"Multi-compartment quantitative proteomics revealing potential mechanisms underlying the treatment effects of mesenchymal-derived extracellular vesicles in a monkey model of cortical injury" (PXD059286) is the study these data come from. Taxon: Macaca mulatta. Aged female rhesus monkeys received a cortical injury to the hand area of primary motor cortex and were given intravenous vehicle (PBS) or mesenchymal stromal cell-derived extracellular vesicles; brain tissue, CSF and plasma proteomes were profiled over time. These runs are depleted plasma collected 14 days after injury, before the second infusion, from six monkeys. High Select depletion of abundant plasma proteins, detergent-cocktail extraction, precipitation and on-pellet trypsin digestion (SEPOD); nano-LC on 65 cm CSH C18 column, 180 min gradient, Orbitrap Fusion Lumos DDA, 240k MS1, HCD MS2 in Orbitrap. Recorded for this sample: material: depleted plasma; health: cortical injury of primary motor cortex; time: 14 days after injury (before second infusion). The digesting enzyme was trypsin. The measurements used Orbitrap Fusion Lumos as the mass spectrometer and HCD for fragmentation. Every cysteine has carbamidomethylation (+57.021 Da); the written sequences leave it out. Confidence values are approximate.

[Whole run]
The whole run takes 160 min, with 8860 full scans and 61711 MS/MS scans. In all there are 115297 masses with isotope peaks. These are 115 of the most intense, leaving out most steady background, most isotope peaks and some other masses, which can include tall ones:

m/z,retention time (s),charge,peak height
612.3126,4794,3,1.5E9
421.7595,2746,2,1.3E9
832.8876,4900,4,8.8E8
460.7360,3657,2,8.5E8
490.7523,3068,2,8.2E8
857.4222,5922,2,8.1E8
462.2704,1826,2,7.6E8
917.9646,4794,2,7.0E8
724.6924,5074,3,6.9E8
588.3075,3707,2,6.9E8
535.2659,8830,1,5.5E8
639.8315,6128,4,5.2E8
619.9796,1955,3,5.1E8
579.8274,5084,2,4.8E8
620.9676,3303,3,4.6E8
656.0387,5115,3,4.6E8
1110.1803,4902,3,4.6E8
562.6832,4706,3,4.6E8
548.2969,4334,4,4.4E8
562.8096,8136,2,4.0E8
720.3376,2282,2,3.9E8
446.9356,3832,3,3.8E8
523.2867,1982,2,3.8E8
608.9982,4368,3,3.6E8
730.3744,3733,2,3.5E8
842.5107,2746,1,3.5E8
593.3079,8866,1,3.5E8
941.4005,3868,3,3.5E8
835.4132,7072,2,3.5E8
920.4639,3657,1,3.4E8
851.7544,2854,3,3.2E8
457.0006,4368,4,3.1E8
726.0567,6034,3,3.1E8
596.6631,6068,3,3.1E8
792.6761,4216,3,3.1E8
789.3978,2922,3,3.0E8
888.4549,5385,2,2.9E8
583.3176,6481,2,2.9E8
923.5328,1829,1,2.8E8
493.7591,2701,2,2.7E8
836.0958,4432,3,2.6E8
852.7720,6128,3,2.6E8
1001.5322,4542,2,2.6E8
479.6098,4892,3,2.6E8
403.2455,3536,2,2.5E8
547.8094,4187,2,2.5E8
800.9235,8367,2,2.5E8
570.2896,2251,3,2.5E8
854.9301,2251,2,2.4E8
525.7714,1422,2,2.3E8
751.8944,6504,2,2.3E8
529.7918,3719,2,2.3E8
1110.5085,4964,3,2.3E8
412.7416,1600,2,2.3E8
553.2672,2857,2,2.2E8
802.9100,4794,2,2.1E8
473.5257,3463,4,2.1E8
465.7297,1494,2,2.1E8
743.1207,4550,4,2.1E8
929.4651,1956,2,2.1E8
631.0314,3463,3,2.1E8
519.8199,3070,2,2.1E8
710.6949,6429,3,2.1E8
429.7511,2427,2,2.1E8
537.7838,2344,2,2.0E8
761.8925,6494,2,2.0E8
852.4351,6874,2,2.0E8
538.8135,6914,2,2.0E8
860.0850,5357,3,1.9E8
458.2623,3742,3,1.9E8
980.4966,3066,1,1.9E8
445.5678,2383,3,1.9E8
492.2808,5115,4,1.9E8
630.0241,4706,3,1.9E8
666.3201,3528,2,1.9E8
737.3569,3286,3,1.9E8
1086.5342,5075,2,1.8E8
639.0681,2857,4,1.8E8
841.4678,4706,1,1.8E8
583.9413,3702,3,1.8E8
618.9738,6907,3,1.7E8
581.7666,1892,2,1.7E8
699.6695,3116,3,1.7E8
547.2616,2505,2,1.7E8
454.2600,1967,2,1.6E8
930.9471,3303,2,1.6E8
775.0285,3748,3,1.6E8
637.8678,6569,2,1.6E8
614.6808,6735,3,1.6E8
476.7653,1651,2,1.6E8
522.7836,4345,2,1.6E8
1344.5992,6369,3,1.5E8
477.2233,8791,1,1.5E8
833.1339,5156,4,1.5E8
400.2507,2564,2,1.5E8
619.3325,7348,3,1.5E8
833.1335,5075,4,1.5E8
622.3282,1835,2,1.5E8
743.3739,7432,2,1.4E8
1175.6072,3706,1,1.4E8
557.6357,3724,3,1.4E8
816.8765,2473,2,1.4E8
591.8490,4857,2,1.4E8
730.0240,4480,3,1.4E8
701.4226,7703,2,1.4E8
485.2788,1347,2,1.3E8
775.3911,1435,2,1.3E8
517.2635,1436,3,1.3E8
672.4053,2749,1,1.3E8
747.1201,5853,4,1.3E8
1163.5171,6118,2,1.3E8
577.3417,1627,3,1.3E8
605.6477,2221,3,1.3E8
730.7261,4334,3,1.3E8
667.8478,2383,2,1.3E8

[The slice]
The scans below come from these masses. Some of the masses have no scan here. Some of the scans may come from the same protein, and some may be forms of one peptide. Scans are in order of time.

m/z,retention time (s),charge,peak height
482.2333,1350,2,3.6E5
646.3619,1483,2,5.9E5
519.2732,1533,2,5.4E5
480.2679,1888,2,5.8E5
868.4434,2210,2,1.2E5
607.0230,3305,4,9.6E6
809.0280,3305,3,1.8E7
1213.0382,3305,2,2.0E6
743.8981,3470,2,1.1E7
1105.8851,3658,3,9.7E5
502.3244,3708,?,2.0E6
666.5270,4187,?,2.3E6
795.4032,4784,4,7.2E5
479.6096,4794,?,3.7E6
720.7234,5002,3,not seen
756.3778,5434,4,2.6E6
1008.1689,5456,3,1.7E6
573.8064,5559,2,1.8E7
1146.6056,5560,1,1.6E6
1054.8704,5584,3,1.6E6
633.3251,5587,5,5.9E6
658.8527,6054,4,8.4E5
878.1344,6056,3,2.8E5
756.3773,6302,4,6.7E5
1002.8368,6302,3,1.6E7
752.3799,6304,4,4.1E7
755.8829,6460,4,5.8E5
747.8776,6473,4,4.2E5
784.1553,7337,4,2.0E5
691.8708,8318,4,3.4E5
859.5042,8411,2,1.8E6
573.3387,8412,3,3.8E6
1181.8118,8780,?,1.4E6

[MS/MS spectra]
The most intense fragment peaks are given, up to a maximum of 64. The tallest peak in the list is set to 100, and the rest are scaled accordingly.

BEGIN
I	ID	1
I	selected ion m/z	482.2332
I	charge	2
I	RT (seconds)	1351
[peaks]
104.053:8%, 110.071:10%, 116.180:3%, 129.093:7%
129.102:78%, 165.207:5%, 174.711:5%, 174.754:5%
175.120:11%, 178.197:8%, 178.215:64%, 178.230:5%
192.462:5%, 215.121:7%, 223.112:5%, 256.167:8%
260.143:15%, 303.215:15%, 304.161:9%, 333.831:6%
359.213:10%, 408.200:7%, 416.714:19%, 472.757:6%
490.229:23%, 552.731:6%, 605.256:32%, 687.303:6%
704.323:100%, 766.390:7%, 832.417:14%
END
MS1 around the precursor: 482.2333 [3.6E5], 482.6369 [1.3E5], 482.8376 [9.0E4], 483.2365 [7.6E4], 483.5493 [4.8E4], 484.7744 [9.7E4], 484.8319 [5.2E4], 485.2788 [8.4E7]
Ion assignments: 104.053 is Imm-M; 175.120 is y1; 260.143 is b2; 304.161 is y2; 359.213 is b3; 408.200 is y7-NH3++; 416.714 is y7++; 490.229 is y4; 605.256 is y5; 687.303 is y6-NH3; 704.323 is y6; 832.417 is y7
Rank 1: MKVDGEER
Match confidence: 0.99

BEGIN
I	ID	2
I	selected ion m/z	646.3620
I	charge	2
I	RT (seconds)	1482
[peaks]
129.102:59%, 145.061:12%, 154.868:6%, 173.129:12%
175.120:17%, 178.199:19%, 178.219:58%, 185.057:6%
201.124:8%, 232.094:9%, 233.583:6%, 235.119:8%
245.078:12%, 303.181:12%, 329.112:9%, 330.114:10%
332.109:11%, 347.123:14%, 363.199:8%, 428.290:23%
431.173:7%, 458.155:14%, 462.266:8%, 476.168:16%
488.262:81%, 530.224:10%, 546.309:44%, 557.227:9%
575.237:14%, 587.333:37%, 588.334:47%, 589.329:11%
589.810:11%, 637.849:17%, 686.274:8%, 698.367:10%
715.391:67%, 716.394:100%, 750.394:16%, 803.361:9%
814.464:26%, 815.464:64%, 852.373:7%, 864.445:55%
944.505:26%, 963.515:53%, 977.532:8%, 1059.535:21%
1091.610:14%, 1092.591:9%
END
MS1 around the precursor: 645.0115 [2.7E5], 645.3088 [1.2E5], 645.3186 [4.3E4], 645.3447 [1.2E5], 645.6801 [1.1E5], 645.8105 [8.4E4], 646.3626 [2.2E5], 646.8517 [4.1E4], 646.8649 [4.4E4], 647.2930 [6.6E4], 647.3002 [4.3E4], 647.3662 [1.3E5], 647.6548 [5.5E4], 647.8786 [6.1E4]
Ion assignments: 173.129 is a2; 175.120 is y1; 201.124 is b2; 363.199 is y3; 428.290 is b4; 462.266 is y4; 546.309 is y9++; 637.849 is parent-NH3++; 750.394 is y6; 864.445 is y7; 963.515 is y8; 1091.610 is y9
Rank 1: SLKVNCKVTSR
Match confidence: 0.99
Likely co-fragmented peptide: SGSDEVQVGQQR (2+), giving 145.061 is b2; 232.094 is b3; 303.181 is y2; 347.123 is b4; 476.168 is b5; 488.262 is y4; 575.237 is b6; 587.333 is y5; 715.391 is y6; 814.464 is y7

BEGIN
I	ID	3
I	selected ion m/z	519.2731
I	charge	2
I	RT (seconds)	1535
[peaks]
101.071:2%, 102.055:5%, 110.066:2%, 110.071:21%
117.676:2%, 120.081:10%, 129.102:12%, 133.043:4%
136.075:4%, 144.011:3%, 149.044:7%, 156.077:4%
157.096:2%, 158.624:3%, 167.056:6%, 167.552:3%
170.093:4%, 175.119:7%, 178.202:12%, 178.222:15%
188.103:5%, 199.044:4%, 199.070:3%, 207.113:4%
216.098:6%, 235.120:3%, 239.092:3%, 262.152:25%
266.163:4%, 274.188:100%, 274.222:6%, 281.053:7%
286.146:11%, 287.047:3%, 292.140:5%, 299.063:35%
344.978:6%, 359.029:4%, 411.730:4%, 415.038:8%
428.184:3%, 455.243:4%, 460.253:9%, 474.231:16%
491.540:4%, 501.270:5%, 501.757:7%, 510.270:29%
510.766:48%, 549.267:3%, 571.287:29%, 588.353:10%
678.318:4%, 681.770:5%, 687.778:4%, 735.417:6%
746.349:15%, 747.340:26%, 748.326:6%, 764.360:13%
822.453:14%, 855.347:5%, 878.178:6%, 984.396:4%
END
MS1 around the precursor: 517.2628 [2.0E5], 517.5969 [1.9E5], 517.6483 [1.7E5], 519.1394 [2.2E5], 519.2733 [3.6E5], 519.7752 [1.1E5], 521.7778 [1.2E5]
Ion assignments: 101.071 is a1; 120.081 is Imm-F; 175.119 is y1; 188.103 is a2; 199.070 is b2-NH3; 216.098 is b2; 274.188 is y2; 411.730 is y7++; 455.243 is y8++; 460.253 is y4; 510.270 is parent-H2O++; 510.766 is parent-NH3++; 588.353 is y5; 735.417 is y6; 746.349 is b7-H2O; 747.340 is b7-NH3; 764.360 is b7; 822.453 is y7
Rank 1: QSSFKADVR
Match confidence: 0.99

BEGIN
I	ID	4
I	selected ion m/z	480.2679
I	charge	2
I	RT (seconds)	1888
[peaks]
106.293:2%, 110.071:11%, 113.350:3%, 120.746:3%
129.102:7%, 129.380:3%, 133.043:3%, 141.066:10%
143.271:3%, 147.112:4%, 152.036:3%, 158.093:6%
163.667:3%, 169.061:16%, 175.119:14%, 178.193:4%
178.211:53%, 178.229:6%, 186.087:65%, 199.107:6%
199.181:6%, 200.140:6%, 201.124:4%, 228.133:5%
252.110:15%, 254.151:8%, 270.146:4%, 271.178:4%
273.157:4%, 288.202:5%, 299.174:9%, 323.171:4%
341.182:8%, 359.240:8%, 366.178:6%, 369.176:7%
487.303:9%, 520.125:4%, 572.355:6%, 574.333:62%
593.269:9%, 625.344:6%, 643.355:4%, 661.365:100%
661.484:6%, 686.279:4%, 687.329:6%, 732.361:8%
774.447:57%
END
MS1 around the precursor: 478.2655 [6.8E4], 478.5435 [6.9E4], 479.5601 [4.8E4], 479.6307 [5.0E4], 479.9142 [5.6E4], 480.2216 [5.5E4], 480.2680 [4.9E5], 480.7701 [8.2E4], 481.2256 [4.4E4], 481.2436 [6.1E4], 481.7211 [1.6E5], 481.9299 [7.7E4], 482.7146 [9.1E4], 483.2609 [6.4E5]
Ion assignments: 158.093 is a2; 169.061 is b2-NH3; 175.119 is y1; 186.087 is b2; 200.140 is internal NL-CO; 201.124 is internal LS; 228.133 is internal NL; 271.178 is a3; 288.202 is y2; 299.174 is b3; 359.240 is y3; 369.176 is b4-NH3; 487.303 is y4; 574.333 is y5; 643.355 is y6-H2O; 661.365 is y6; 774.447 is y7
Rank 1: ANLSSQALR
Match confidence: 0.99

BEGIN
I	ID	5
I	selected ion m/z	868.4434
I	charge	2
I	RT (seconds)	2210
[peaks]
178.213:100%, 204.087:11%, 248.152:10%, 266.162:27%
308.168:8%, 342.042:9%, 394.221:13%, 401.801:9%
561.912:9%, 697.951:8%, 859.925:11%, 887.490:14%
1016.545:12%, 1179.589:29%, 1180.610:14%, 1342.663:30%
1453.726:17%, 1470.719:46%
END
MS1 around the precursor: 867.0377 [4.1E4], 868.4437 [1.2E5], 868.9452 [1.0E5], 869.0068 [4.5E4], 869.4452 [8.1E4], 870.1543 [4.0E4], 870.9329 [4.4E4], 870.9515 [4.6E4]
Ion assignments: 248.152 is b2-H2O; 266.162 is b2; 394.221 is b3; 859.925 is parent-NH3++; 887.490 is y9; 1016.545 is y10; 1179.589 is y11; 1342.663 is y12; 1470.719 is y13
Rank 1: HKQYYEGSEIVVAGR
Match confidence: 0.90

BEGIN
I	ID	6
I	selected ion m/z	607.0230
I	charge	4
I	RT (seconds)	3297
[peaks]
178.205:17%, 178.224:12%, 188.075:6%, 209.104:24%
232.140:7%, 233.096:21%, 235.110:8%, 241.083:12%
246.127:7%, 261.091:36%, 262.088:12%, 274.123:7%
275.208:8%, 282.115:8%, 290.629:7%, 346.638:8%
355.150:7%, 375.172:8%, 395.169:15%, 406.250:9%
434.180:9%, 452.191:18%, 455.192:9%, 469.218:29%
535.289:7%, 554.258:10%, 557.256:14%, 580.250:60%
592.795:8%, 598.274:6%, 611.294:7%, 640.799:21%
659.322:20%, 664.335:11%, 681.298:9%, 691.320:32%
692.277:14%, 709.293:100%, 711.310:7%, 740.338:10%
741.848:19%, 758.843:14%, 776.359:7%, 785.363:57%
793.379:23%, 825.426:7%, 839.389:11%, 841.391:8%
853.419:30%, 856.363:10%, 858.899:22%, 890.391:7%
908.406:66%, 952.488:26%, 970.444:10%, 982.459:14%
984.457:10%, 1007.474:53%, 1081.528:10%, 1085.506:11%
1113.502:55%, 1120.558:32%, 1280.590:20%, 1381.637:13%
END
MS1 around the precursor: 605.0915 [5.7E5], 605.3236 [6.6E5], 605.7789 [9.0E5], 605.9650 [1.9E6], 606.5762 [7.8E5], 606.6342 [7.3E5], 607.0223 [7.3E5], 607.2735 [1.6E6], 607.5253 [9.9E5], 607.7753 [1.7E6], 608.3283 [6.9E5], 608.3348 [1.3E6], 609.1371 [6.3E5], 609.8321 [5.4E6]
Ion assignments: 209.104 is b2; 233.096 is internal EM-CO; 235.110 is internal FS; 246.127 is internal CL-CO; 261.091 is internal EM; 262.088 is internal TC; 274.123 is internal CL; 275.208 is y2; 282.115 is b6-NH3++; 290.629 is b6++; 346.638 is b7-NH3++; 355.150 is b7++; 375.172 is internal TCL; 395.169 is b4; 406.250 is y3; 434.180 is b5-H2O; 452.191 is b5; 535.289 is y4; 580.250 is b6; 640.799 is y10++; 664.335 is y5; 681.298 is a7; 691.320 is y11++; 709.293 is b7; 741.848 is y12++; 776.359 is y6-NH3; 785.363 is y13++; 793.379 is y6; 856.363 is b8; 858.899 is y14++; 890.391 is y7-H2O; 908.406 is y7; 1007.474 is y8; 1120.558 is y9; 1280.590 is y10; 1381.637 is y11
Rank 1: AHGEGQEFSTTCLVDEEEMKK
Match confidence: 0.99

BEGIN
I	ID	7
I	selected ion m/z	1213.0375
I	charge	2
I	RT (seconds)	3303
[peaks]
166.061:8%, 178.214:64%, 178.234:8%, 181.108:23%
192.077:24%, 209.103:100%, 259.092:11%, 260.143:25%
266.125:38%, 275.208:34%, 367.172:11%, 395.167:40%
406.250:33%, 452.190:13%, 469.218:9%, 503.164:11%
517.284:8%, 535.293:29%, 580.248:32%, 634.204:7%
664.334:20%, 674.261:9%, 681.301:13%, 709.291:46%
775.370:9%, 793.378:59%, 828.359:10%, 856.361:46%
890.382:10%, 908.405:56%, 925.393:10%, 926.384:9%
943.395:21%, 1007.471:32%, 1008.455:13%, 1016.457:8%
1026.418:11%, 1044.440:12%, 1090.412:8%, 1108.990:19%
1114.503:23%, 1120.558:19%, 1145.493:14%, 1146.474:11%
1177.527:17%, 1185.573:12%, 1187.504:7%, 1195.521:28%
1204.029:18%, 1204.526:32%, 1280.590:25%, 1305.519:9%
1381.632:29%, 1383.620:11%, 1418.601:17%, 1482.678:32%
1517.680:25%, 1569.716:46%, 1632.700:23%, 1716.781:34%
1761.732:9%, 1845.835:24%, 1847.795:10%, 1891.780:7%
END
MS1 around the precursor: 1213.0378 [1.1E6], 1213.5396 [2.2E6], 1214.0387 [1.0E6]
The same neutral mass as scan 6, in a different charge state and at about the same time. Recurring here: that scan's y4, y5, y6, y7, y8, y9, y10 and y11.
Ion assignments: 181.108 is a2; 209.103 is b2; 259.092 is internal EE; 260.143 is internal MK; 266.125 is b3; 275.208 is y2; 367.172 is a4; 395.167 is b4; 406.250 is y3; 452.190 is b5; 503.164 is internal DEEE; 517.284 is y4-H2O; 535.293 is y4; 580.248 is b6; 664.334 is y5; 709.291 is b7; 775.370 is y6-H2O; 793.378 is y6; 828.359 is a8; 856.361 is b8; 908.405 is y7; 943.395 is b9; 1007.471 is y8; 1044.440 is b10; 1108.990 is y19++; 1120.558 is y9; 1145.493 is b11; 1177.527 is y20++; 1204.029 is parent-H2O++; 1204.526 is parent-NH3++; 1280.590 is y10; 1305.519 is b12; 1381.632 is y11; 1418.601 is b13; 1482.678 is y12; 1517.680 is b14; 1569.716 is y13; 1632.700 is b15; 1716.781 is y14; 1761.732 is b16; 1845.835 is y15
Rank 1: AHGEGQEFSTTCLVDEEEMKK
Match confidence: 0.99

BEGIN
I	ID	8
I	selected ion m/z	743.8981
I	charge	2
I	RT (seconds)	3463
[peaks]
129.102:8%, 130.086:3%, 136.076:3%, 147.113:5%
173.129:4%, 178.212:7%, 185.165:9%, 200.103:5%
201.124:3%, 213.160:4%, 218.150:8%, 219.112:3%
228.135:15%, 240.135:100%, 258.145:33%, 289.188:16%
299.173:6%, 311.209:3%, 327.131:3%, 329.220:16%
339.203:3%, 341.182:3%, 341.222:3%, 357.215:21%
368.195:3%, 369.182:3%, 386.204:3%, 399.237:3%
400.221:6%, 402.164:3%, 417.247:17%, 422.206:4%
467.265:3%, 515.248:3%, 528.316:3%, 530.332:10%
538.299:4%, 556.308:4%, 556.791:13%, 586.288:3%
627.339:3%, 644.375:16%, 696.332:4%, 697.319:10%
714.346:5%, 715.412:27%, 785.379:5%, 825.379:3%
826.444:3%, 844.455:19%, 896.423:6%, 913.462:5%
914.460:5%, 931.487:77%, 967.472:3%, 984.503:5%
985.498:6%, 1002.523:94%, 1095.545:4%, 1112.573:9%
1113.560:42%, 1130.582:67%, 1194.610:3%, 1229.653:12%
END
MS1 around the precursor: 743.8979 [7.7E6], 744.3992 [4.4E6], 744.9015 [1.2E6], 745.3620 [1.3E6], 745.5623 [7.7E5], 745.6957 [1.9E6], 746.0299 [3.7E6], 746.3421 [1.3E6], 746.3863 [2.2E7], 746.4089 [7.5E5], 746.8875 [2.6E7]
Ion assignments: 129.102 is y1-H2O; 130.086 is y1-NH3; 147.113 is y1; 185.165 is internal LV-CO; 200.103 is internal QA; 201.124 is y2-NH3; 213.160 is internal LV; 218.150 is y2; 228.135 is internal VQ; 240.135 is b3-H2O; 258.145 is b3; 289.188 is y3; 299.173 is internal VQA; 329.220 is a4; 339.203 is b4-H2O; 341.222 is internal LVQ; 357.215 is b4; 386.204 is internal VQAS; 399.237 is y4-H2O; 400.221 is y4-NH3; 402.164 is internal SEAN; 417.247 is y4; 467.265 is b5-H2O; 528.316 is a6; 530.332 is y5; 538.299 is b6-H2O; 556.308 is b6; 556.791 is y11-H2O++; 644.375 is y6; 715.412 is y7; 826.444 is y8-H2O; 844.455 is y8; 914.460 is y9-NH3; 931.487 is y9; 985.498 is y10-NH3; 1002.523 is y10; 1112.573 is y11-H2O; 1113.560 is y11-NH3; 1130.582 is y11; 1229.653 is y12
Rank 1: GSLVQASEANLQAAK
Match confidence: 0.99

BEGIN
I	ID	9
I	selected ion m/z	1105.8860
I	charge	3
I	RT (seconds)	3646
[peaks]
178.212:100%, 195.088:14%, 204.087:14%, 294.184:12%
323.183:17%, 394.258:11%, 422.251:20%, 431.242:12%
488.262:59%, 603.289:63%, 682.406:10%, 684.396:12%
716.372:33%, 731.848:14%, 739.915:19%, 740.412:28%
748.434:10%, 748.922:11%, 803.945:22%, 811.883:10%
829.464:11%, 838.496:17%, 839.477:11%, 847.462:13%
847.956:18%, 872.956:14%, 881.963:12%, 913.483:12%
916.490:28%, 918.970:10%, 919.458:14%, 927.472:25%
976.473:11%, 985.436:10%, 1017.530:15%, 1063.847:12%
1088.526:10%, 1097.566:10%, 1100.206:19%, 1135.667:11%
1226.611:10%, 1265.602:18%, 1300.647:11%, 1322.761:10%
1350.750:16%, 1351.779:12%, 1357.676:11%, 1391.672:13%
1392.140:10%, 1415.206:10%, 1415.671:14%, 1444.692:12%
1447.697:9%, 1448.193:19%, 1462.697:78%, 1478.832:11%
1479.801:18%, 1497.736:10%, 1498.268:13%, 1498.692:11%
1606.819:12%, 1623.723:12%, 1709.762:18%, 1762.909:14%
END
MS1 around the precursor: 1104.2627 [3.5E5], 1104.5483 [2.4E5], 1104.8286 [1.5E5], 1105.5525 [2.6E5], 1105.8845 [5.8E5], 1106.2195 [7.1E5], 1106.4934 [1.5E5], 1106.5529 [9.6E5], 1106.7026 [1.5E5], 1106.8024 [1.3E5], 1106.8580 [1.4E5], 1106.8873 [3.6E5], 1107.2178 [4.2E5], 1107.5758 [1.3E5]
Ion assignments: 195.088 is internal GH; 294.184 is y2; 323.183 is b3; 394.258 is a4; 422.251 is b4; 431.242 is y3; 488.262 is y4; 603.289 is y5; 682.406 is b6; 716.372 is y6; 731.848 is y13++; 739.915 is b13++; 740.412 is b13++ isotope; 803.945 is b14++; 811.883 is y14++; 829.464 is y7; 838.496 is b7; 847.462 is b15++; 847.956 is b15++ isotope; 916.490 is y8; 918.970 is b16-NH3++; 927.472 is b16++; 1017.530 is y9; 1100.206 is parent-NH3+++; 1135.667 is b10; 1300.647 is b23++; 1322.761 is a12; 1350.750 is b12; 1444.692 is y13-H2O; 1447.697 is y25++; 1448.193 is y25++ isotope; 1462.697 is y13; 1478.832 is b13; 1709.762 is y15
Rank 1: KGHVLFRPTVSQQQSCPTCSTSLLN[Deamidated]GHFK
Match confidence: 0.99

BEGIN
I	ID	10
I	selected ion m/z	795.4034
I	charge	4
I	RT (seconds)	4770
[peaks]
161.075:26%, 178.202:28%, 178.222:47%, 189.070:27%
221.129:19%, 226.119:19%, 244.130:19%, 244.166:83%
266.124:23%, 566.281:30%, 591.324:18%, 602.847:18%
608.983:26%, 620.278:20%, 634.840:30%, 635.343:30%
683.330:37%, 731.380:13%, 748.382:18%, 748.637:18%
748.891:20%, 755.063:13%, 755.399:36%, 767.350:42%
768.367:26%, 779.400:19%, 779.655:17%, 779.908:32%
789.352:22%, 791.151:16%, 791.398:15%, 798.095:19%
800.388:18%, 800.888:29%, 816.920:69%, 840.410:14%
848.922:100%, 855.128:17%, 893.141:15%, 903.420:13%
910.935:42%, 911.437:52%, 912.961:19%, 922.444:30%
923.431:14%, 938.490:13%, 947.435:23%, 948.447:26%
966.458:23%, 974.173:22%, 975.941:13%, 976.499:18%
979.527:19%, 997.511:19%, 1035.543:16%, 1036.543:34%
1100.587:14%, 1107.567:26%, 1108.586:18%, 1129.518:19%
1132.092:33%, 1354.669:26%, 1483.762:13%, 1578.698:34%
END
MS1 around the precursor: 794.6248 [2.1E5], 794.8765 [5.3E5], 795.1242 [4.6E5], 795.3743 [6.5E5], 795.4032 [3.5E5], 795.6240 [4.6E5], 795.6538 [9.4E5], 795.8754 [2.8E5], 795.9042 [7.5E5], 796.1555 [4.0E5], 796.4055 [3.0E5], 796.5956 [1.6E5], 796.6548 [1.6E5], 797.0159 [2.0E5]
Ion assignments: 161.075 is a2; 189.070 is b2; 566.281 is y15+++; 591.324 is y10++; 602.847 is y11-CH4SO++; 608.983 is y16+++; 634.840 is y11++; 635.343 is y11++ isotope; 748.382 is y27++++; 748.637 is y27++++ isotope; 748.891 is y27++++ 2nd isotope; 755.063 is y20+++; 779.400 is parent-CH4SO++++; 779.655 is parent-CH4SO++++ isotope; 779.908 is parent-CH4SO++++ 2nd isotope; 791.151 is parent-NH3++++; 791.398 is y14-H2O++; 800.388 is y14++; 800.888 is y14++ isotope; 816.920 is y15-CH4SO++; 840.410 is y15-NH3++; 848.922 is y15++; 912.961 is y16++; 947.435 is b18-NH3++; 997.511 is y27+++; 1132.092 is y20++; 1354.669 is b13
Rank 1: GMADQDGLKPIIDKPSEDSPPLEM[Oxidation]LGPRR
Match confidence: 0.90

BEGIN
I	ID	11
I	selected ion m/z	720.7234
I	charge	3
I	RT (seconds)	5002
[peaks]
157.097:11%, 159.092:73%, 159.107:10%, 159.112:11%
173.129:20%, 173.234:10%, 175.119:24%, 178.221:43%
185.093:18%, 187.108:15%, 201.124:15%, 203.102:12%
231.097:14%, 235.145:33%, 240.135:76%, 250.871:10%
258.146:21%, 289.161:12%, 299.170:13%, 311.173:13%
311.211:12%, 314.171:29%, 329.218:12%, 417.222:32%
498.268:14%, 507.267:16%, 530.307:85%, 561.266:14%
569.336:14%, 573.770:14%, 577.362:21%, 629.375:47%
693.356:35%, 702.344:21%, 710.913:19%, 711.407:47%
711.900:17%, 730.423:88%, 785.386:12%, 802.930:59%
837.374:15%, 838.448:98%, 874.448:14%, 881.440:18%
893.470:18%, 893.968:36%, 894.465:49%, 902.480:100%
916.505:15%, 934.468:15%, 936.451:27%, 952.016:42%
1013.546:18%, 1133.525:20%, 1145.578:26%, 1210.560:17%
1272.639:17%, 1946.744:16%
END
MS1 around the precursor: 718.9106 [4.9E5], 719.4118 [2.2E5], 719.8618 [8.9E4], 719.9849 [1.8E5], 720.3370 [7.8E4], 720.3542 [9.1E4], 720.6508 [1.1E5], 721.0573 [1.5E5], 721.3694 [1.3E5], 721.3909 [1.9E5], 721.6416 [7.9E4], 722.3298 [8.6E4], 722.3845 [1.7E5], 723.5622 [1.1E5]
Ion assignments: 175.119 is y1; 240.135 is b3-H2O; 258.146 is b3; 299.170 is internal VQA; 577.362 is y4; 802.930 is y14++; 838.448 is y15++; 893.470 is y16-H2O++; 893.968 is y16-NH3++; 894.465 is y16-NH3++ isotope; 902.480 is y16++; 952.016 is y17++
Rank 1: GSLVQASEANLQAAKDFVRR
Match confidence: 0.90

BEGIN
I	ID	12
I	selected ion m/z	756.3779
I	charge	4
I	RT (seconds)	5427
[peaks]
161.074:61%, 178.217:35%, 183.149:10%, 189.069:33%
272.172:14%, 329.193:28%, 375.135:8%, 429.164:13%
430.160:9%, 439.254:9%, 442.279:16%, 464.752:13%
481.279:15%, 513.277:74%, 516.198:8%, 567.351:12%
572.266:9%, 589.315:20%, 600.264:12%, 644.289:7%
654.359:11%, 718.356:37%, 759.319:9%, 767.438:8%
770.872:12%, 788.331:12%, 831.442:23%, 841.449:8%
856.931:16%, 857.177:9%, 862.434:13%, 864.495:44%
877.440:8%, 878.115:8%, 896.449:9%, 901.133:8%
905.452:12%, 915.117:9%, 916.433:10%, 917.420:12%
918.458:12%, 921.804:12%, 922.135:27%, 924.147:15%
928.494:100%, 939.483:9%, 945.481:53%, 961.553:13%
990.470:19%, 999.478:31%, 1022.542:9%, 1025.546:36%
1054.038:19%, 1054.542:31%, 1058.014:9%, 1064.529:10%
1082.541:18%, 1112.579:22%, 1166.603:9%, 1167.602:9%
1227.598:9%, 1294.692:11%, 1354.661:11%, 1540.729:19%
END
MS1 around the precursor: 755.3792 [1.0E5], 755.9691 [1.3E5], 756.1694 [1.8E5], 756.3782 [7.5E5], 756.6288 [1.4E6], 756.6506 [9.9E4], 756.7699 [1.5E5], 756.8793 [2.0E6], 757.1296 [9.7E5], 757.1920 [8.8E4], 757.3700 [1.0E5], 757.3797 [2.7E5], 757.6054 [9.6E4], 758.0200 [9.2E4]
Relative to scan 10, the neutral mass is about 156.10 Da lighter. Recurring here: scan 10's b2 and b13. Shifted by that mass, divided by the ion's charge: that scan's y10++ to 513.277 (y9++ here), y15++ to 770.872 (y14++ here), y20++ to 1054.038 (y19++ here), y27+++ to 945.481 (y26+++ here).
Ion assignments: 161.074 is a2; 189.069 is b2; 272.172 is y2; 329.193 is y3; 375.135 is b4; 429.164 is internal PSED; 430.160 is internal ADQD; 439.254 is internal PIID; 442.279 is y4; 464.752 is y8++; 481.279 is y9-CH4SO++; 513.277 is y9++; 516.198 is internal PSEDS; 567.351 is internal PIIDK; 589.315 is y5; 654.359 is y6-CH4SO; 718.356 is y6; 767.438 is y7-CH4SO; 770.872 is y14++; 788.331 is b8; 831.442 is y7; 864.495 is y8-CH4SO; 921.804 is y25+++; 922.135 is y25+++ isotope; 928.494 is y8; 945.481 is y26+++; 961.553 is y9-CH4SO; 990.470 is b19-H2O++; 999.478 is b19++; 1025.546 is y9; 1054.038 is y19++; 1054.542 is y19++ isotope; 1112.579 is y10; 1227.598 is y11; 1354.661 is b13; 1540.729 is y14
Rank 1: GMADQDGLKPIIDKPSEDSPPLEM[Oxidation]LGPR
Match confidence: 0.99

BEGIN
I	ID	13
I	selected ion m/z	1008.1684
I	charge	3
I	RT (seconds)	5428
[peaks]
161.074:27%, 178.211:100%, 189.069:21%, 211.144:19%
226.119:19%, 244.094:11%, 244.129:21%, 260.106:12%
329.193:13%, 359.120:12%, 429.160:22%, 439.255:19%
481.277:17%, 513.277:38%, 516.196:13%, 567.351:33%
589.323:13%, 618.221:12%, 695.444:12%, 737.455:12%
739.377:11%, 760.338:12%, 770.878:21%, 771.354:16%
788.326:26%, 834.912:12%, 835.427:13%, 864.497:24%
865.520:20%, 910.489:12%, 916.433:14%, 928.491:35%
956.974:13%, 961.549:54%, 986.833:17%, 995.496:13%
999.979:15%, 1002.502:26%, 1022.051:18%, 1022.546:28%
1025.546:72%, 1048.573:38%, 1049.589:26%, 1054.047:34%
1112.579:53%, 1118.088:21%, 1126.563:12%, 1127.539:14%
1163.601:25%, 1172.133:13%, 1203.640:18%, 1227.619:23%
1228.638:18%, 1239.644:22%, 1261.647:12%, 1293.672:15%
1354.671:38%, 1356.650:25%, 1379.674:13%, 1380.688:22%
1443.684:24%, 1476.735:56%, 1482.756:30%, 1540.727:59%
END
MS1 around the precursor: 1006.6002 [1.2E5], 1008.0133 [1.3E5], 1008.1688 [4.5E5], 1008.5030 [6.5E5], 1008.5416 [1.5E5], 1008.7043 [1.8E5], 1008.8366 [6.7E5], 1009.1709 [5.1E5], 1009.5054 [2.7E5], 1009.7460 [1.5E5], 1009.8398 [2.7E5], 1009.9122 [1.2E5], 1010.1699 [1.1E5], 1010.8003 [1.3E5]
The same neutral mass as scan 12, at another charge and at about the same time. Recurring here: scan 12's y8, y9, y9++, y10, y11, y14, y14++ and y19++.
Ion assignments: 161.074 is a2; 189.069 is b2; 211.144 is internal PI; 244.094 is internal DQ; 244.129 is internal DK; 260.106 is b3; 329.193 is y3; 359.120 is internal DQD; 429.160 is internal PSED; 439.255 is internal PIID; 481.277 is y9-CH4SO++; 513.277 is y9++; 516.196 is internal PSEDS; 567.351 is internal PIIDK; 589.323 is y5; 618.221 is b6; 770.878 is y14++; 788.326 is b8; 834.912 is y15++; 864.497 is y8-CH4SO; 910.489 is y8-H2O; 916.433 is b9; 928.491 is y8; 961.549 is y9-CH4SO; 986.833 is parent-CH4SO+++; 1002.502 is parent-NH3+++; 1022.051 is y19-CH4SO++; 1022.546 is y19-CH4SO++ isotope; 1025.546 is y9; 1054.047 is y19++; 1112.579 is y10; 1118.088 is y20++; 1126.563 is b11; 1163.601 is y11-CH4SO; 1227.619 is y11; 1239.644 is b12; 1354.671 is b13; 1356.650 is y12; 1443.684 is y13; 1476.735 is y14-CH4SO; 1482.756 is b14; 1540.727 is y14
Rank 1: GMADQDGLKPIIDKPSEDSPPLEM[Oxidation]LGPR
Match confidence: 0.99

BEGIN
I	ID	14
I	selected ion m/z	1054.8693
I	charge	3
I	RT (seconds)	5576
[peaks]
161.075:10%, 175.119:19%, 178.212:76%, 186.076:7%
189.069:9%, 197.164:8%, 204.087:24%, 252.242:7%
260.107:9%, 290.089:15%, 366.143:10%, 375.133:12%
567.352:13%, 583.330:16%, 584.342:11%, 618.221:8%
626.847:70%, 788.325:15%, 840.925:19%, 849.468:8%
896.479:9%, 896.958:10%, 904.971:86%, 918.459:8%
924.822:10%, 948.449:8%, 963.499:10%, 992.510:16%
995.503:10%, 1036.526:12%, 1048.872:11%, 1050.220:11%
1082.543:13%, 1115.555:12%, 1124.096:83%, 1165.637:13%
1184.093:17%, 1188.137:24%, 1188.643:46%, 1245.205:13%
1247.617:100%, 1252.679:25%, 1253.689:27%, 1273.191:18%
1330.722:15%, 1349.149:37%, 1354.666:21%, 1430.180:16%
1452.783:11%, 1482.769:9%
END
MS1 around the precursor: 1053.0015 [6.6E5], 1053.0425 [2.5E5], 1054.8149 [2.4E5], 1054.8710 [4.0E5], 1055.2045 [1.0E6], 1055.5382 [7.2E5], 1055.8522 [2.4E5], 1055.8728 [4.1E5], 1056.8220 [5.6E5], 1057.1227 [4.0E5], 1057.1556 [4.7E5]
Against scan 10, the neutral mass is about 16.00 Da lighter. Shared peaks include that scan's b2 and b13. Shifted by that mass, divided by the ion's charge: scan 10's y10++ to 583.330, y11++ to 626.847, y15++ to 840.925, y16++ to 904.971, y20++ to 1124.096.
Ion assignments: 161.075 is a2; 175.119 is y1; 189.069 is b2; 260.107 is b3; 375.133 is b4; 567.352 is internal PIIDK; 583.330 is y10++; 618.221 is b6; 626.847 is y11++; 788.325 is b8; 840.925 is y15++; 904.971 is y16++; 1048.872 is parent-H2O+++; 1124.096 is y20++; 1165.637 is y10; 1188.137 is y21++; 1188.643 is y21++ isotope; 1252.679 is y11; 1253.689 is y11 isotope; 1273.191 is y23++; 1330.722 is y24++; 1354.666 is b13; 1482.769 is b14
Rank 1: GMADQDGLKPIIDKPSEDSPPLEMLGPRR
Match confidence: 0.90

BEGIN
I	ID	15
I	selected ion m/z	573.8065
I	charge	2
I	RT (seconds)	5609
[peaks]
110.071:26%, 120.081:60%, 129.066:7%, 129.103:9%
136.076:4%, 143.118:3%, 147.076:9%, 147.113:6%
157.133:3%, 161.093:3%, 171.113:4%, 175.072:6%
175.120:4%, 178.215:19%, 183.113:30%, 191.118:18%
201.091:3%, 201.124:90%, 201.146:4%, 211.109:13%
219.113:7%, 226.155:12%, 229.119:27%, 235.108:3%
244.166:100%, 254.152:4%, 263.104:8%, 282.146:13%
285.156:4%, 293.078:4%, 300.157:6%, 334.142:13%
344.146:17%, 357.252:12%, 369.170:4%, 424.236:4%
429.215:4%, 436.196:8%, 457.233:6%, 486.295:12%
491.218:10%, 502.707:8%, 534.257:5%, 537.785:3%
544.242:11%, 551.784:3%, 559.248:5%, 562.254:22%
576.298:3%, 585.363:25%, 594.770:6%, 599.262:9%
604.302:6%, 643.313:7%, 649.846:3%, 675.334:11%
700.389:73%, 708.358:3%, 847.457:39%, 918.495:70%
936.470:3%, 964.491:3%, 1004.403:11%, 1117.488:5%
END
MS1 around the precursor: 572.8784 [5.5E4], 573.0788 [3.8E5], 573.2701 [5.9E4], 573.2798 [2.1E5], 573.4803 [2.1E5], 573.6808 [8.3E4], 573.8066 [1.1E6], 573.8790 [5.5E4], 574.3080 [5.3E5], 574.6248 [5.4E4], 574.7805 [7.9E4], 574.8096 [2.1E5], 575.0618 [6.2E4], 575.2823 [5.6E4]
Ion assignments: 120.081 is Imm-F; 129.103 is y1-H2O; 143.118 is internal VA-CO; 147.113 is y1; 171.113 is internal VA; 191.118 is internal AF-CO; 201.124 is a2; 211.109 is b2-H2O; 219.113 is internal AF; 226.155 is y2-H2O; 229.119 is b2; 235.108 is internal FD-CO; 244.166 is y2; 263.104 is internal FD; 282.146 is b3-H2O; 300.157 is b3; 334.142 is internal AFD; 344.146 is internal DVE; 357.252 is y3; 424.236 is y7++; 429.215 is b4-H2O; 457.233 is internal DVEI; 486.295 is y4; 491.218 is internal FDVE; 534.257 is a5; 544.242 is b5-H2O; 562.254 is b5; 585.363 is y5; 643.313 is b6-H2O; 700.389 is y6; 847.457 is y7; 918.495 is y8
Rank 1: EVAFDVEIPK
Match confidence: 0.99

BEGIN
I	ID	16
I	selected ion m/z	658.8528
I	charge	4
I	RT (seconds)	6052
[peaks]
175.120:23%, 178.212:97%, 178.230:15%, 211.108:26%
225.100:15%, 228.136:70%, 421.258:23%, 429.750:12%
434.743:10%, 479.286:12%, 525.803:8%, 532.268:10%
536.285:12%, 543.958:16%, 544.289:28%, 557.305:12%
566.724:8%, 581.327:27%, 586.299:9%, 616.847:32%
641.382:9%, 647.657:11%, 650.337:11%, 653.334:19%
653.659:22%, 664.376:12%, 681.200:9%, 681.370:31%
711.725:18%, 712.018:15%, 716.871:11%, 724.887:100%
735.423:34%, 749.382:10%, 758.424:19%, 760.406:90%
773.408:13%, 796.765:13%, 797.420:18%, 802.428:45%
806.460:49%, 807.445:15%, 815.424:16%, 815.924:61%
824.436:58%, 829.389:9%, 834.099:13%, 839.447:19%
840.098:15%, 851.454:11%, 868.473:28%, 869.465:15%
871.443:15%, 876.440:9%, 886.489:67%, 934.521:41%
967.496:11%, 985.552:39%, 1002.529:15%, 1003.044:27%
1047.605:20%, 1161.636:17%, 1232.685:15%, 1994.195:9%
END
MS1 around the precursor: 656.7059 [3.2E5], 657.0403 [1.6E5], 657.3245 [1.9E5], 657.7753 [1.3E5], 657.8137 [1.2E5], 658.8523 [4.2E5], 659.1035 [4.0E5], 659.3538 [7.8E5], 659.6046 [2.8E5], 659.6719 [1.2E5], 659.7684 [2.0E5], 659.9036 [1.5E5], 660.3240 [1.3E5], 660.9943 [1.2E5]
Ion assignments: 175.120 is y1; 211.108 is b2-NH3; 228.136 is b2; 421.258 is y3; 434.743 is b8-H2O++; 536.285 is y4; 557.305 is b10++; 581.327 is y10++; 616.847 is y11++; 664.376 is y5; 681.370 is y12++; 724.887 is y13++; 735.423 is y6; 760.406 is y14++; 773.408 is b7; 802.428 is y22+++; 806.460 is y7; 815.424 is y15-H2O++; 815.924 is y15-NH3++; 824.436 is y15++; 868.473 is b8-H2O; 869.465 is b8-NH3; 886.489 is b8; 934.521 is y8; 985.552 is b9; 1002.529 is y19++; 1047.605 is y9; 1161.636 is y10; 1232.685 is y11
Rank 1: VQSWKGSLVQASEANLQAAKDFVR
Match confidence: 0.99

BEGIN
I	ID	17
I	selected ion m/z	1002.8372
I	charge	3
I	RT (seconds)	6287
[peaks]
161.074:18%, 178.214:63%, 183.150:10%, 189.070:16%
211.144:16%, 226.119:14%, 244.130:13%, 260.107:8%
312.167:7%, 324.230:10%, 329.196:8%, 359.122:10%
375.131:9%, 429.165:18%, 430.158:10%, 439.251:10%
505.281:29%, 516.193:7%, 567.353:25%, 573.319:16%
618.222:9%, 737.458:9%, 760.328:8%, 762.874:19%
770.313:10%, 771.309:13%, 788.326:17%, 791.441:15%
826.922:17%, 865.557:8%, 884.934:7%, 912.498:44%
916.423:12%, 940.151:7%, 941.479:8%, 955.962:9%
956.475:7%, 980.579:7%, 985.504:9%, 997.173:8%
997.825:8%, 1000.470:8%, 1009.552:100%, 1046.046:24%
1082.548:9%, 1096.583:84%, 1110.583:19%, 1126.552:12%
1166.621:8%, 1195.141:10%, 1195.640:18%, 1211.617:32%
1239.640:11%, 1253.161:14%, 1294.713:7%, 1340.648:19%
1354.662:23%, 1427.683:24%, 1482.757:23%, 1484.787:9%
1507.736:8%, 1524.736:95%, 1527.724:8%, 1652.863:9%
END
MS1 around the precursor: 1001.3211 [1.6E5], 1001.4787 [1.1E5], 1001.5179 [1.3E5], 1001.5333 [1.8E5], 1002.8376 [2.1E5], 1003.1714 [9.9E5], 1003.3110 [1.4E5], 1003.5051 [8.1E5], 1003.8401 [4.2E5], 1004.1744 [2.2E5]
Compared with scan 12, the neutral mass is about 15.99 Da lighter. The peaks in common include scan 12's b2, b4, b8, b13 and y3. Shifted by that mass, divided by the ion's charge: that scan's y5 to 573.319, y8 to 912.498, y9 to 1009.552, y9++ to 505.281, y10 to 1096.583.
Ion assignments: 161.074 is a2; 183.150 is internal PI-CO; 189.070 is b2; 211.144 is internal PI; 244.130 is internal DK; 260.107 is b3; 312.167 is y3-NH3; 324.230 is internal PII; 329.196 is y3; 359.122 is internal DQD; 375.131 is b4; 429.165 is internal PSED; 430.158 is internal ADQD; 505.281 is y9++; 516.193 is internal PSEDS; 567.353 is internal PIIDK; 573.319 is y5; 618.222 is b6; 760.328 is a8; 762.874 is y14++; 770.313 is b8-H2O; 771.309 is b8-NH3; 788.326 is b8; 826.922 is y15++; 912.498 is y8; 916.423 is b9; 940.151 is y26+++; 955.962 is b18++; 997.173 is parent-NH3+++; 1009.552 is y9; 1046.046 is y19++; 1096.583 is y10; 1126.552 is b11; 1166.621 is y21++; 1195.141 is y22++; 1195.640 is y22++ isotope; 1211.617 is y11; 1239.640 is b12; 1340.648 is y12; 1354.662 is b13; 1427.683 is y13; 1482.757 is b14; 1524.736 is y14
Rank 1: GMADQDGLKPIIDKPSEDSPPLEMLGPR
Match confidence: 0.99

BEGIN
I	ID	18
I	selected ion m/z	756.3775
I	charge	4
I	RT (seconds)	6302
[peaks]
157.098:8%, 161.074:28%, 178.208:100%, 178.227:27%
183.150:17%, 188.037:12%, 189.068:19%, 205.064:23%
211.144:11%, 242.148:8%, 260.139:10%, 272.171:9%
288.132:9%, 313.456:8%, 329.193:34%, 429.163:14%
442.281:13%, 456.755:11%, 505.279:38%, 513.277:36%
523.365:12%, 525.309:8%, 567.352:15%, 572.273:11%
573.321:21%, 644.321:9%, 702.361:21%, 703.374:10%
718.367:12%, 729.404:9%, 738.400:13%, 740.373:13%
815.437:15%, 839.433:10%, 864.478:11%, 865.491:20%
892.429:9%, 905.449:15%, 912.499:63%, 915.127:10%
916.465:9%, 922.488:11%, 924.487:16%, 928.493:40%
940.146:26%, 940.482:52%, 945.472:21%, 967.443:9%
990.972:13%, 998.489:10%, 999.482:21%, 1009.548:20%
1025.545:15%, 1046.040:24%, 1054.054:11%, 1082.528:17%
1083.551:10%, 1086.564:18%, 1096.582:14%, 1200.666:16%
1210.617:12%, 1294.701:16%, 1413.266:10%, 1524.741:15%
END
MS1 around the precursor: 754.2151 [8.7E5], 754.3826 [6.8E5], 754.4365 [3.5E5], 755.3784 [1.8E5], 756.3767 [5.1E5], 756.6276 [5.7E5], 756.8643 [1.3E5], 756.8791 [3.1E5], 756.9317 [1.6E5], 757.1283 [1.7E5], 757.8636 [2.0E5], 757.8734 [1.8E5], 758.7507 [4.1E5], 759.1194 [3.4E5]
Same precursor as scan 12, but 15 min later. A modification may sit on another residue here, which would move the fragments between the two sites. The peaks in common include that scan's y2, y3 and y4.
Ion assignments: 205.064 is b2; 272.171 is y2; 329.193 is y3; 429.163 is internal PSED; 442.281 is y4; 456.755 is y8++; 505.279 is y9++; 567.352 is internal PIIDK; 573.321 is y5; 702.361 is y6; 740.373 is parent-CH4SO++++; 815.437 is y7; 912.499 is y8; 916.465 is y25+++; 940.146 is y26+++; 940.482 is y26+++ isotope; 1009.548 is y9; 1046.040 is y19++; 1096.582 is y10; 1524.741 is y14
Rank 1: GM[Oxidation]ADQDGLKPIIDKPSEDSPPLEMLGPR
Match confidence: 0.90

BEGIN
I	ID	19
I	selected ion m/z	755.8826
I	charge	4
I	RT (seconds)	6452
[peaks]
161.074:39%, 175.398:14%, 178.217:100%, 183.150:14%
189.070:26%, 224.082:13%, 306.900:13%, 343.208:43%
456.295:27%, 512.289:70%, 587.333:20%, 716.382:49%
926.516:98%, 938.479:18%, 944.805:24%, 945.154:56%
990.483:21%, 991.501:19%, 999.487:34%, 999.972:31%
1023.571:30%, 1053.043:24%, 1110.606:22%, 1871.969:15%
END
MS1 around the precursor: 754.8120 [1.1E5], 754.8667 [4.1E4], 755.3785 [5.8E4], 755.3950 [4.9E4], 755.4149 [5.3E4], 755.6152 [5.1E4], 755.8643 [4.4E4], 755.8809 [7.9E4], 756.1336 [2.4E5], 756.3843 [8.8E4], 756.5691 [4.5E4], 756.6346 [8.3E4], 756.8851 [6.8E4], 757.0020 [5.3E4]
Ion assignments: 161.074 is a2; 189.070 is b2; 343.208 is y3; 456.295 is y4; 512.289 is y9++; 587.333 is y5; 716.382 is y6; 926.516 is y8; 944.805 is b27+++; 990.483 is b19-H2O++; 999.487 is b19++; 1023.571 is y9; 1053.043 is y19++; 1110.606 is y10
Rank 1: GMADQDGLKPIIDKPSEDSPPLEMLGPR[Methyl]
Match confidence: 0.40

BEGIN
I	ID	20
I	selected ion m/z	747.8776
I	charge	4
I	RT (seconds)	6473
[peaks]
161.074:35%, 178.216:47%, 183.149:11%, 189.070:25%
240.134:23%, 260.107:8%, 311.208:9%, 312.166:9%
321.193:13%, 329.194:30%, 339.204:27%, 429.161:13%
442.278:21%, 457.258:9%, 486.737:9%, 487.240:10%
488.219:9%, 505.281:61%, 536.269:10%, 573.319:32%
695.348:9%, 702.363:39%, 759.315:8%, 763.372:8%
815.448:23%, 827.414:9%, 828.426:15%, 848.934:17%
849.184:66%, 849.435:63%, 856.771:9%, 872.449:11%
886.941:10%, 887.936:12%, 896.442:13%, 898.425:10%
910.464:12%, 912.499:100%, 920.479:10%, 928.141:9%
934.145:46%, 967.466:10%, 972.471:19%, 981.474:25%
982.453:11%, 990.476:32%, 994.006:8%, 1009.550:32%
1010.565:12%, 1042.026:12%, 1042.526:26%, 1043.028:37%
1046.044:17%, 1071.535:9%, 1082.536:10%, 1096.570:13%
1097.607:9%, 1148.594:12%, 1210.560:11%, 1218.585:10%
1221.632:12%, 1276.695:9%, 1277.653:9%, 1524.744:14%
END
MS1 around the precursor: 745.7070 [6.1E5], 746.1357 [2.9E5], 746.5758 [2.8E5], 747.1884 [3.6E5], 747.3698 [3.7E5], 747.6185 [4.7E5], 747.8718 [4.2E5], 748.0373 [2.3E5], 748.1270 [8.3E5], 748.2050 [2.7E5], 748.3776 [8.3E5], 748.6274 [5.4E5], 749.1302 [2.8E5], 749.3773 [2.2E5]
Ion assignments: 161.074 is a2; 189.070 is b2; 260.107 is b3; 312.166 is y3-NH3; 329.194 is y3; 429.161 is internal PSED; 442.278 is y4; 505.281 is y9++; 573.319 is y5; 702.363 is y6; 815.448 is y7; 910.464 is y25+++; 912.499 is y8; 934.145 is y26+++; 981.474 is b19-H2O++; 990.476 is b19++; 1009.550 is y9; 1046.044 is y19++; 1221.632 is b12; 1524.744 is y14
Rank 1: GMADQD[Dehydrated]GLKPIIDKPSEDSPPLEMLGPR
Match confidence: 0.20
Alternatives: GMAD[Dehydrated]QDGLKPIIDKPSEDSPPLEMLGPR (confidence 0.20)
Same sequence; the site is what is uncertain.

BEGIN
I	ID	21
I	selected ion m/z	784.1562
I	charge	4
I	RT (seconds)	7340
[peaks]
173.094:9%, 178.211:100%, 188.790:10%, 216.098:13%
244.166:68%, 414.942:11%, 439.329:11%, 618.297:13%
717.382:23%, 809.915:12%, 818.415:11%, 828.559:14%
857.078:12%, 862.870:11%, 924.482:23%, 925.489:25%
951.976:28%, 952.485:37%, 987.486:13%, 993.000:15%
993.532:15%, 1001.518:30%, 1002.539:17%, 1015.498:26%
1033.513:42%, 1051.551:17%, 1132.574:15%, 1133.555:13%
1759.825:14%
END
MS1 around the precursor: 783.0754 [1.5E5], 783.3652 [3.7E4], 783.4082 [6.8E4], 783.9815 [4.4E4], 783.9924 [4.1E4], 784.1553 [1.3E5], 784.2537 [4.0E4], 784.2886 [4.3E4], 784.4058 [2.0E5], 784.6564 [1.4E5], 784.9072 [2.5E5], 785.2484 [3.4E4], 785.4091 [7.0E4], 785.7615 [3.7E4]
Ion assignments: 216.098 is internal SQ; 244.166 is y2; 618.297 is b5; 717.382 is b6; 818.415 is b7; 951.976 is y17++; 952.485 is y17++ isotope; 993.000 is y18-NH3++; 1001.518 is y18++; 1015.498 is b9-H2O; 1033.513 is b9; 1132.574 is b10
Rank 1: FAHYVVTSQVVNTANEAREVAFDVEIPK
Match confidence: 0.90

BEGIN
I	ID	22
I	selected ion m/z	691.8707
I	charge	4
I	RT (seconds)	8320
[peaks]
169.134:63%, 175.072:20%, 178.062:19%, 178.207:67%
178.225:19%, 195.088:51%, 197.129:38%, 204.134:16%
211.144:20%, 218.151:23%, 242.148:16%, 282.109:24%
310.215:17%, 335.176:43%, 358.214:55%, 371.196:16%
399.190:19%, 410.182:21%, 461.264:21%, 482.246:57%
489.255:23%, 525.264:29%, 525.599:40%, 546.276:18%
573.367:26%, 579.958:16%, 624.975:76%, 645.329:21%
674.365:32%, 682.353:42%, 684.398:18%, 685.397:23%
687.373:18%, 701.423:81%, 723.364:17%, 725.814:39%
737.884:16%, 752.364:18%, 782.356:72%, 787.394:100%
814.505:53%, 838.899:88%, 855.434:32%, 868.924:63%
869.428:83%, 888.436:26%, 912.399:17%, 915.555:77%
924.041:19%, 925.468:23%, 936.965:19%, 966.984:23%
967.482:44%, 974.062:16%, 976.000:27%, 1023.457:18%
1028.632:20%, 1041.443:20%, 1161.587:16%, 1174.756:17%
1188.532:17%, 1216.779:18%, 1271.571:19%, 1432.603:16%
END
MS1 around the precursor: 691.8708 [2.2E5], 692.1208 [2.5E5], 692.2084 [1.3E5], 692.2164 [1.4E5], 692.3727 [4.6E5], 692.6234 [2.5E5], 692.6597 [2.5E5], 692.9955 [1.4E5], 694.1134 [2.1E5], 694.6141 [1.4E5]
Ion assignments: 195.088 is b2; 218.151 is y2; 371.196 is internal IQE; 410.182 is b7++; 525.264 is b13+++; 525.599 is b13+++ isotope; 573.367 is y5; 684.398 is y6-NH3; 687.373 is parent-H2O++++; 701.423 is y6; 787.394 is b13++; 814.505 is y7; 868.924 is b14++; 869.428 is b14++ isotope; 915.555 is y8; 924.041 is y15++; 925.468 is b15++; 966.984 is b16-H2O++; 967.482 is b16-NH3++; 976.000 is b16++; 1028.632 is y9
Rank 1: GHMLENHVERLWAYLTIQELLAK
Match confidence: 0.90

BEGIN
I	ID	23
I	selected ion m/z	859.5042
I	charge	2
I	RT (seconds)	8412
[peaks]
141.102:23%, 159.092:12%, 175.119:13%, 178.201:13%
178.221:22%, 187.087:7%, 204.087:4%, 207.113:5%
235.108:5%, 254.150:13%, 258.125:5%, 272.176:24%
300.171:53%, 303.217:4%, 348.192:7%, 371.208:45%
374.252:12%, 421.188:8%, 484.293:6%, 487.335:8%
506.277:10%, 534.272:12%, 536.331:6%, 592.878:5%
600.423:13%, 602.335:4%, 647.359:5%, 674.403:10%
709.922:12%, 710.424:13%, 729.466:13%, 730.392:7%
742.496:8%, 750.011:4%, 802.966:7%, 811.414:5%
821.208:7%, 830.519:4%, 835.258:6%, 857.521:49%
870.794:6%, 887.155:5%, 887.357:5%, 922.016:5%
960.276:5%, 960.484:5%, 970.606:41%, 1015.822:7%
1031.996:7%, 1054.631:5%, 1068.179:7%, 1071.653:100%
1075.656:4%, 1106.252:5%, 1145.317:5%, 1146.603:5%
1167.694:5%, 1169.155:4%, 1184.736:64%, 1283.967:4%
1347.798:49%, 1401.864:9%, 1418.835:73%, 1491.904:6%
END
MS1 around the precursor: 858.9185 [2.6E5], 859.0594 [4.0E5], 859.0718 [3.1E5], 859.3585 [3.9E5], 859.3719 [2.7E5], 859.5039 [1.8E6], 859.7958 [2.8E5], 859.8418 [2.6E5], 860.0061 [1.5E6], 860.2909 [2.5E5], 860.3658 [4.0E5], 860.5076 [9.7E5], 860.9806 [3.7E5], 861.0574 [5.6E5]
Ion assignments: 159.092 is Imm-W; 175.119 is y1; 207.113 is internal AY-CO; 235.108 is internal AY; 258.125 is internal WA; 272.176 is a2; 300.171 is b2; 303.217 is y2; 348.192 is internal AYL; 371.208 is b3; 374.252 is y3; 421.188 is internal WAY; 487.335 is y4; 506.277 is a4; 534.272 is b4; 536.331 is y9++; 592.878 is y10++; 600.423 is y5; 647.359 is b5; 674.403 is y11++; 709.922 is y12++; 710.424 is y12++ isotope; 729.466 is y6; 730.392 is b6-H2O; 802.966 is y13++; 857.521 is y7; 970.606 is y8; 1054.631 is y9-NH3; 1071.653 is y9; 1184.736 is y10; 1347.798 is y11; 1418.835 is y12
Rank 1: LWAYLTIQELLAKR
Match confidence: 0.99

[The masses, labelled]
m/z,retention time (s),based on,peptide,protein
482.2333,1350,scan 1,MKVDGEER,ITIH1
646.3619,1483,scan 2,SLKVNCKVTSR,ITIH1
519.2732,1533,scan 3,QSSFKADVR,ITIH1
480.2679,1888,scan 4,ANLSSQALR,ITIH1
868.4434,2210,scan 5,HKQYYEGSEIVVAGR,ITIH1
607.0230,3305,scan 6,AHGEGQEFSTTCLVDEEEMKK,ITIH1
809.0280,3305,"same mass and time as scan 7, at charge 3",AHGEGQEFSTTCLVDEEEMKK,ITIH1
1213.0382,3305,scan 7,AHGEGQEFSTTCLVDEEEMKK,ITIH1
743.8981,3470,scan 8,GSLVQASEANLQAAK,ITIH1
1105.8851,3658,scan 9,KGHVLFRPTVSQQQSCPTCSTSLLN[Deamidated]GHFK,ITIH1
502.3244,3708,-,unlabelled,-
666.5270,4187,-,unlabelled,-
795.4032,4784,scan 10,GMADQDGLKPIIDKPSEDSPPLEM[Oxidation]LGPRR,ITIH1
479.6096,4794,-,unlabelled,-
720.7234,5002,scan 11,GSLVQASEANLQAAKDFVRR,ITIH1
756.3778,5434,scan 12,GMADQDGLKPIIDKPSEDSPPLEM[Oxidation]LGPR,ITIH1
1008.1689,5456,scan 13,GMADQDGLKPIIDKPSEDSPPLEM[Oxidation]LGPR,ITIH1
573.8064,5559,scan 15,EVAFDVEIPK,ITIH1
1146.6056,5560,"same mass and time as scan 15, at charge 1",EVAFDVEIPK,ITIH1
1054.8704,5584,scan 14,GMADQDGLKPIIDKPSEDSPPLEMLGPRR,ITIH1
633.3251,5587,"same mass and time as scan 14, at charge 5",GMADQDGLKPIIDKPSEDSPPLEMLGPRR,ITIH1
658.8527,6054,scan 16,VQSWKGSLVQASEANLQAAKDFVR,ITIH1
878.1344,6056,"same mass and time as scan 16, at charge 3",VQSWKGSLVQASEANLQAAKDFVR,ITIH1
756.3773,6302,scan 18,GM[Oxidation]ADQDGLKPIIDKPSEDSPPLEMLGPR,ITIH1
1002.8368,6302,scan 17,GMADQDGLKPIIDKPSEDSPPLEMLGPR,ITIH1
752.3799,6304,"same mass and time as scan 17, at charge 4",GMADQDGLKPIIDKPSEDSPPLEMLGPR,ITIH1
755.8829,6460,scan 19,GMADQDGLKPIIDKPSEDSPPLEMLGPR[Methyl] (only a guess),"ITIH1, if the peptide is right"
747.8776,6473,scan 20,GMADQD[Dehydrated]GLKPIIDKPSEDSPPLEMLGPR (only a guess),"ITIH1, if the peptide is right"
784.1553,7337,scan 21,FAHYVVTSQVVNTANEAREVAFDVEIPK,ITIH1
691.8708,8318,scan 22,GHMLENHVERLWAYLTIQELLAK,ITIH1
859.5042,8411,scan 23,LWAYLTIQELLAKR,ITIH1
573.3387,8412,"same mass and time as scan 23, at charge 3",LWAYLTIQELLAKR,ITIH1
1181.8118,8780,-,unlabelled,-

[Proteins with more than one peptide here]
- Scans 1, 2, 3, 4, 5, 6, 7, 8, 9, 10, 11, 12, 13, 14, 15, 16, 17, 18, 21, 22 and 23: 16 peptides of Inter-alpha-trypsin inhibitor heavy chain H1 (ITIH1, F7GAT9). These scans cover residues 55-93, 229-257, 337-361, 500-514, 520-549, 555-595 and 613-641 of its 911 residues. Scans 19 and 20 may belong here too.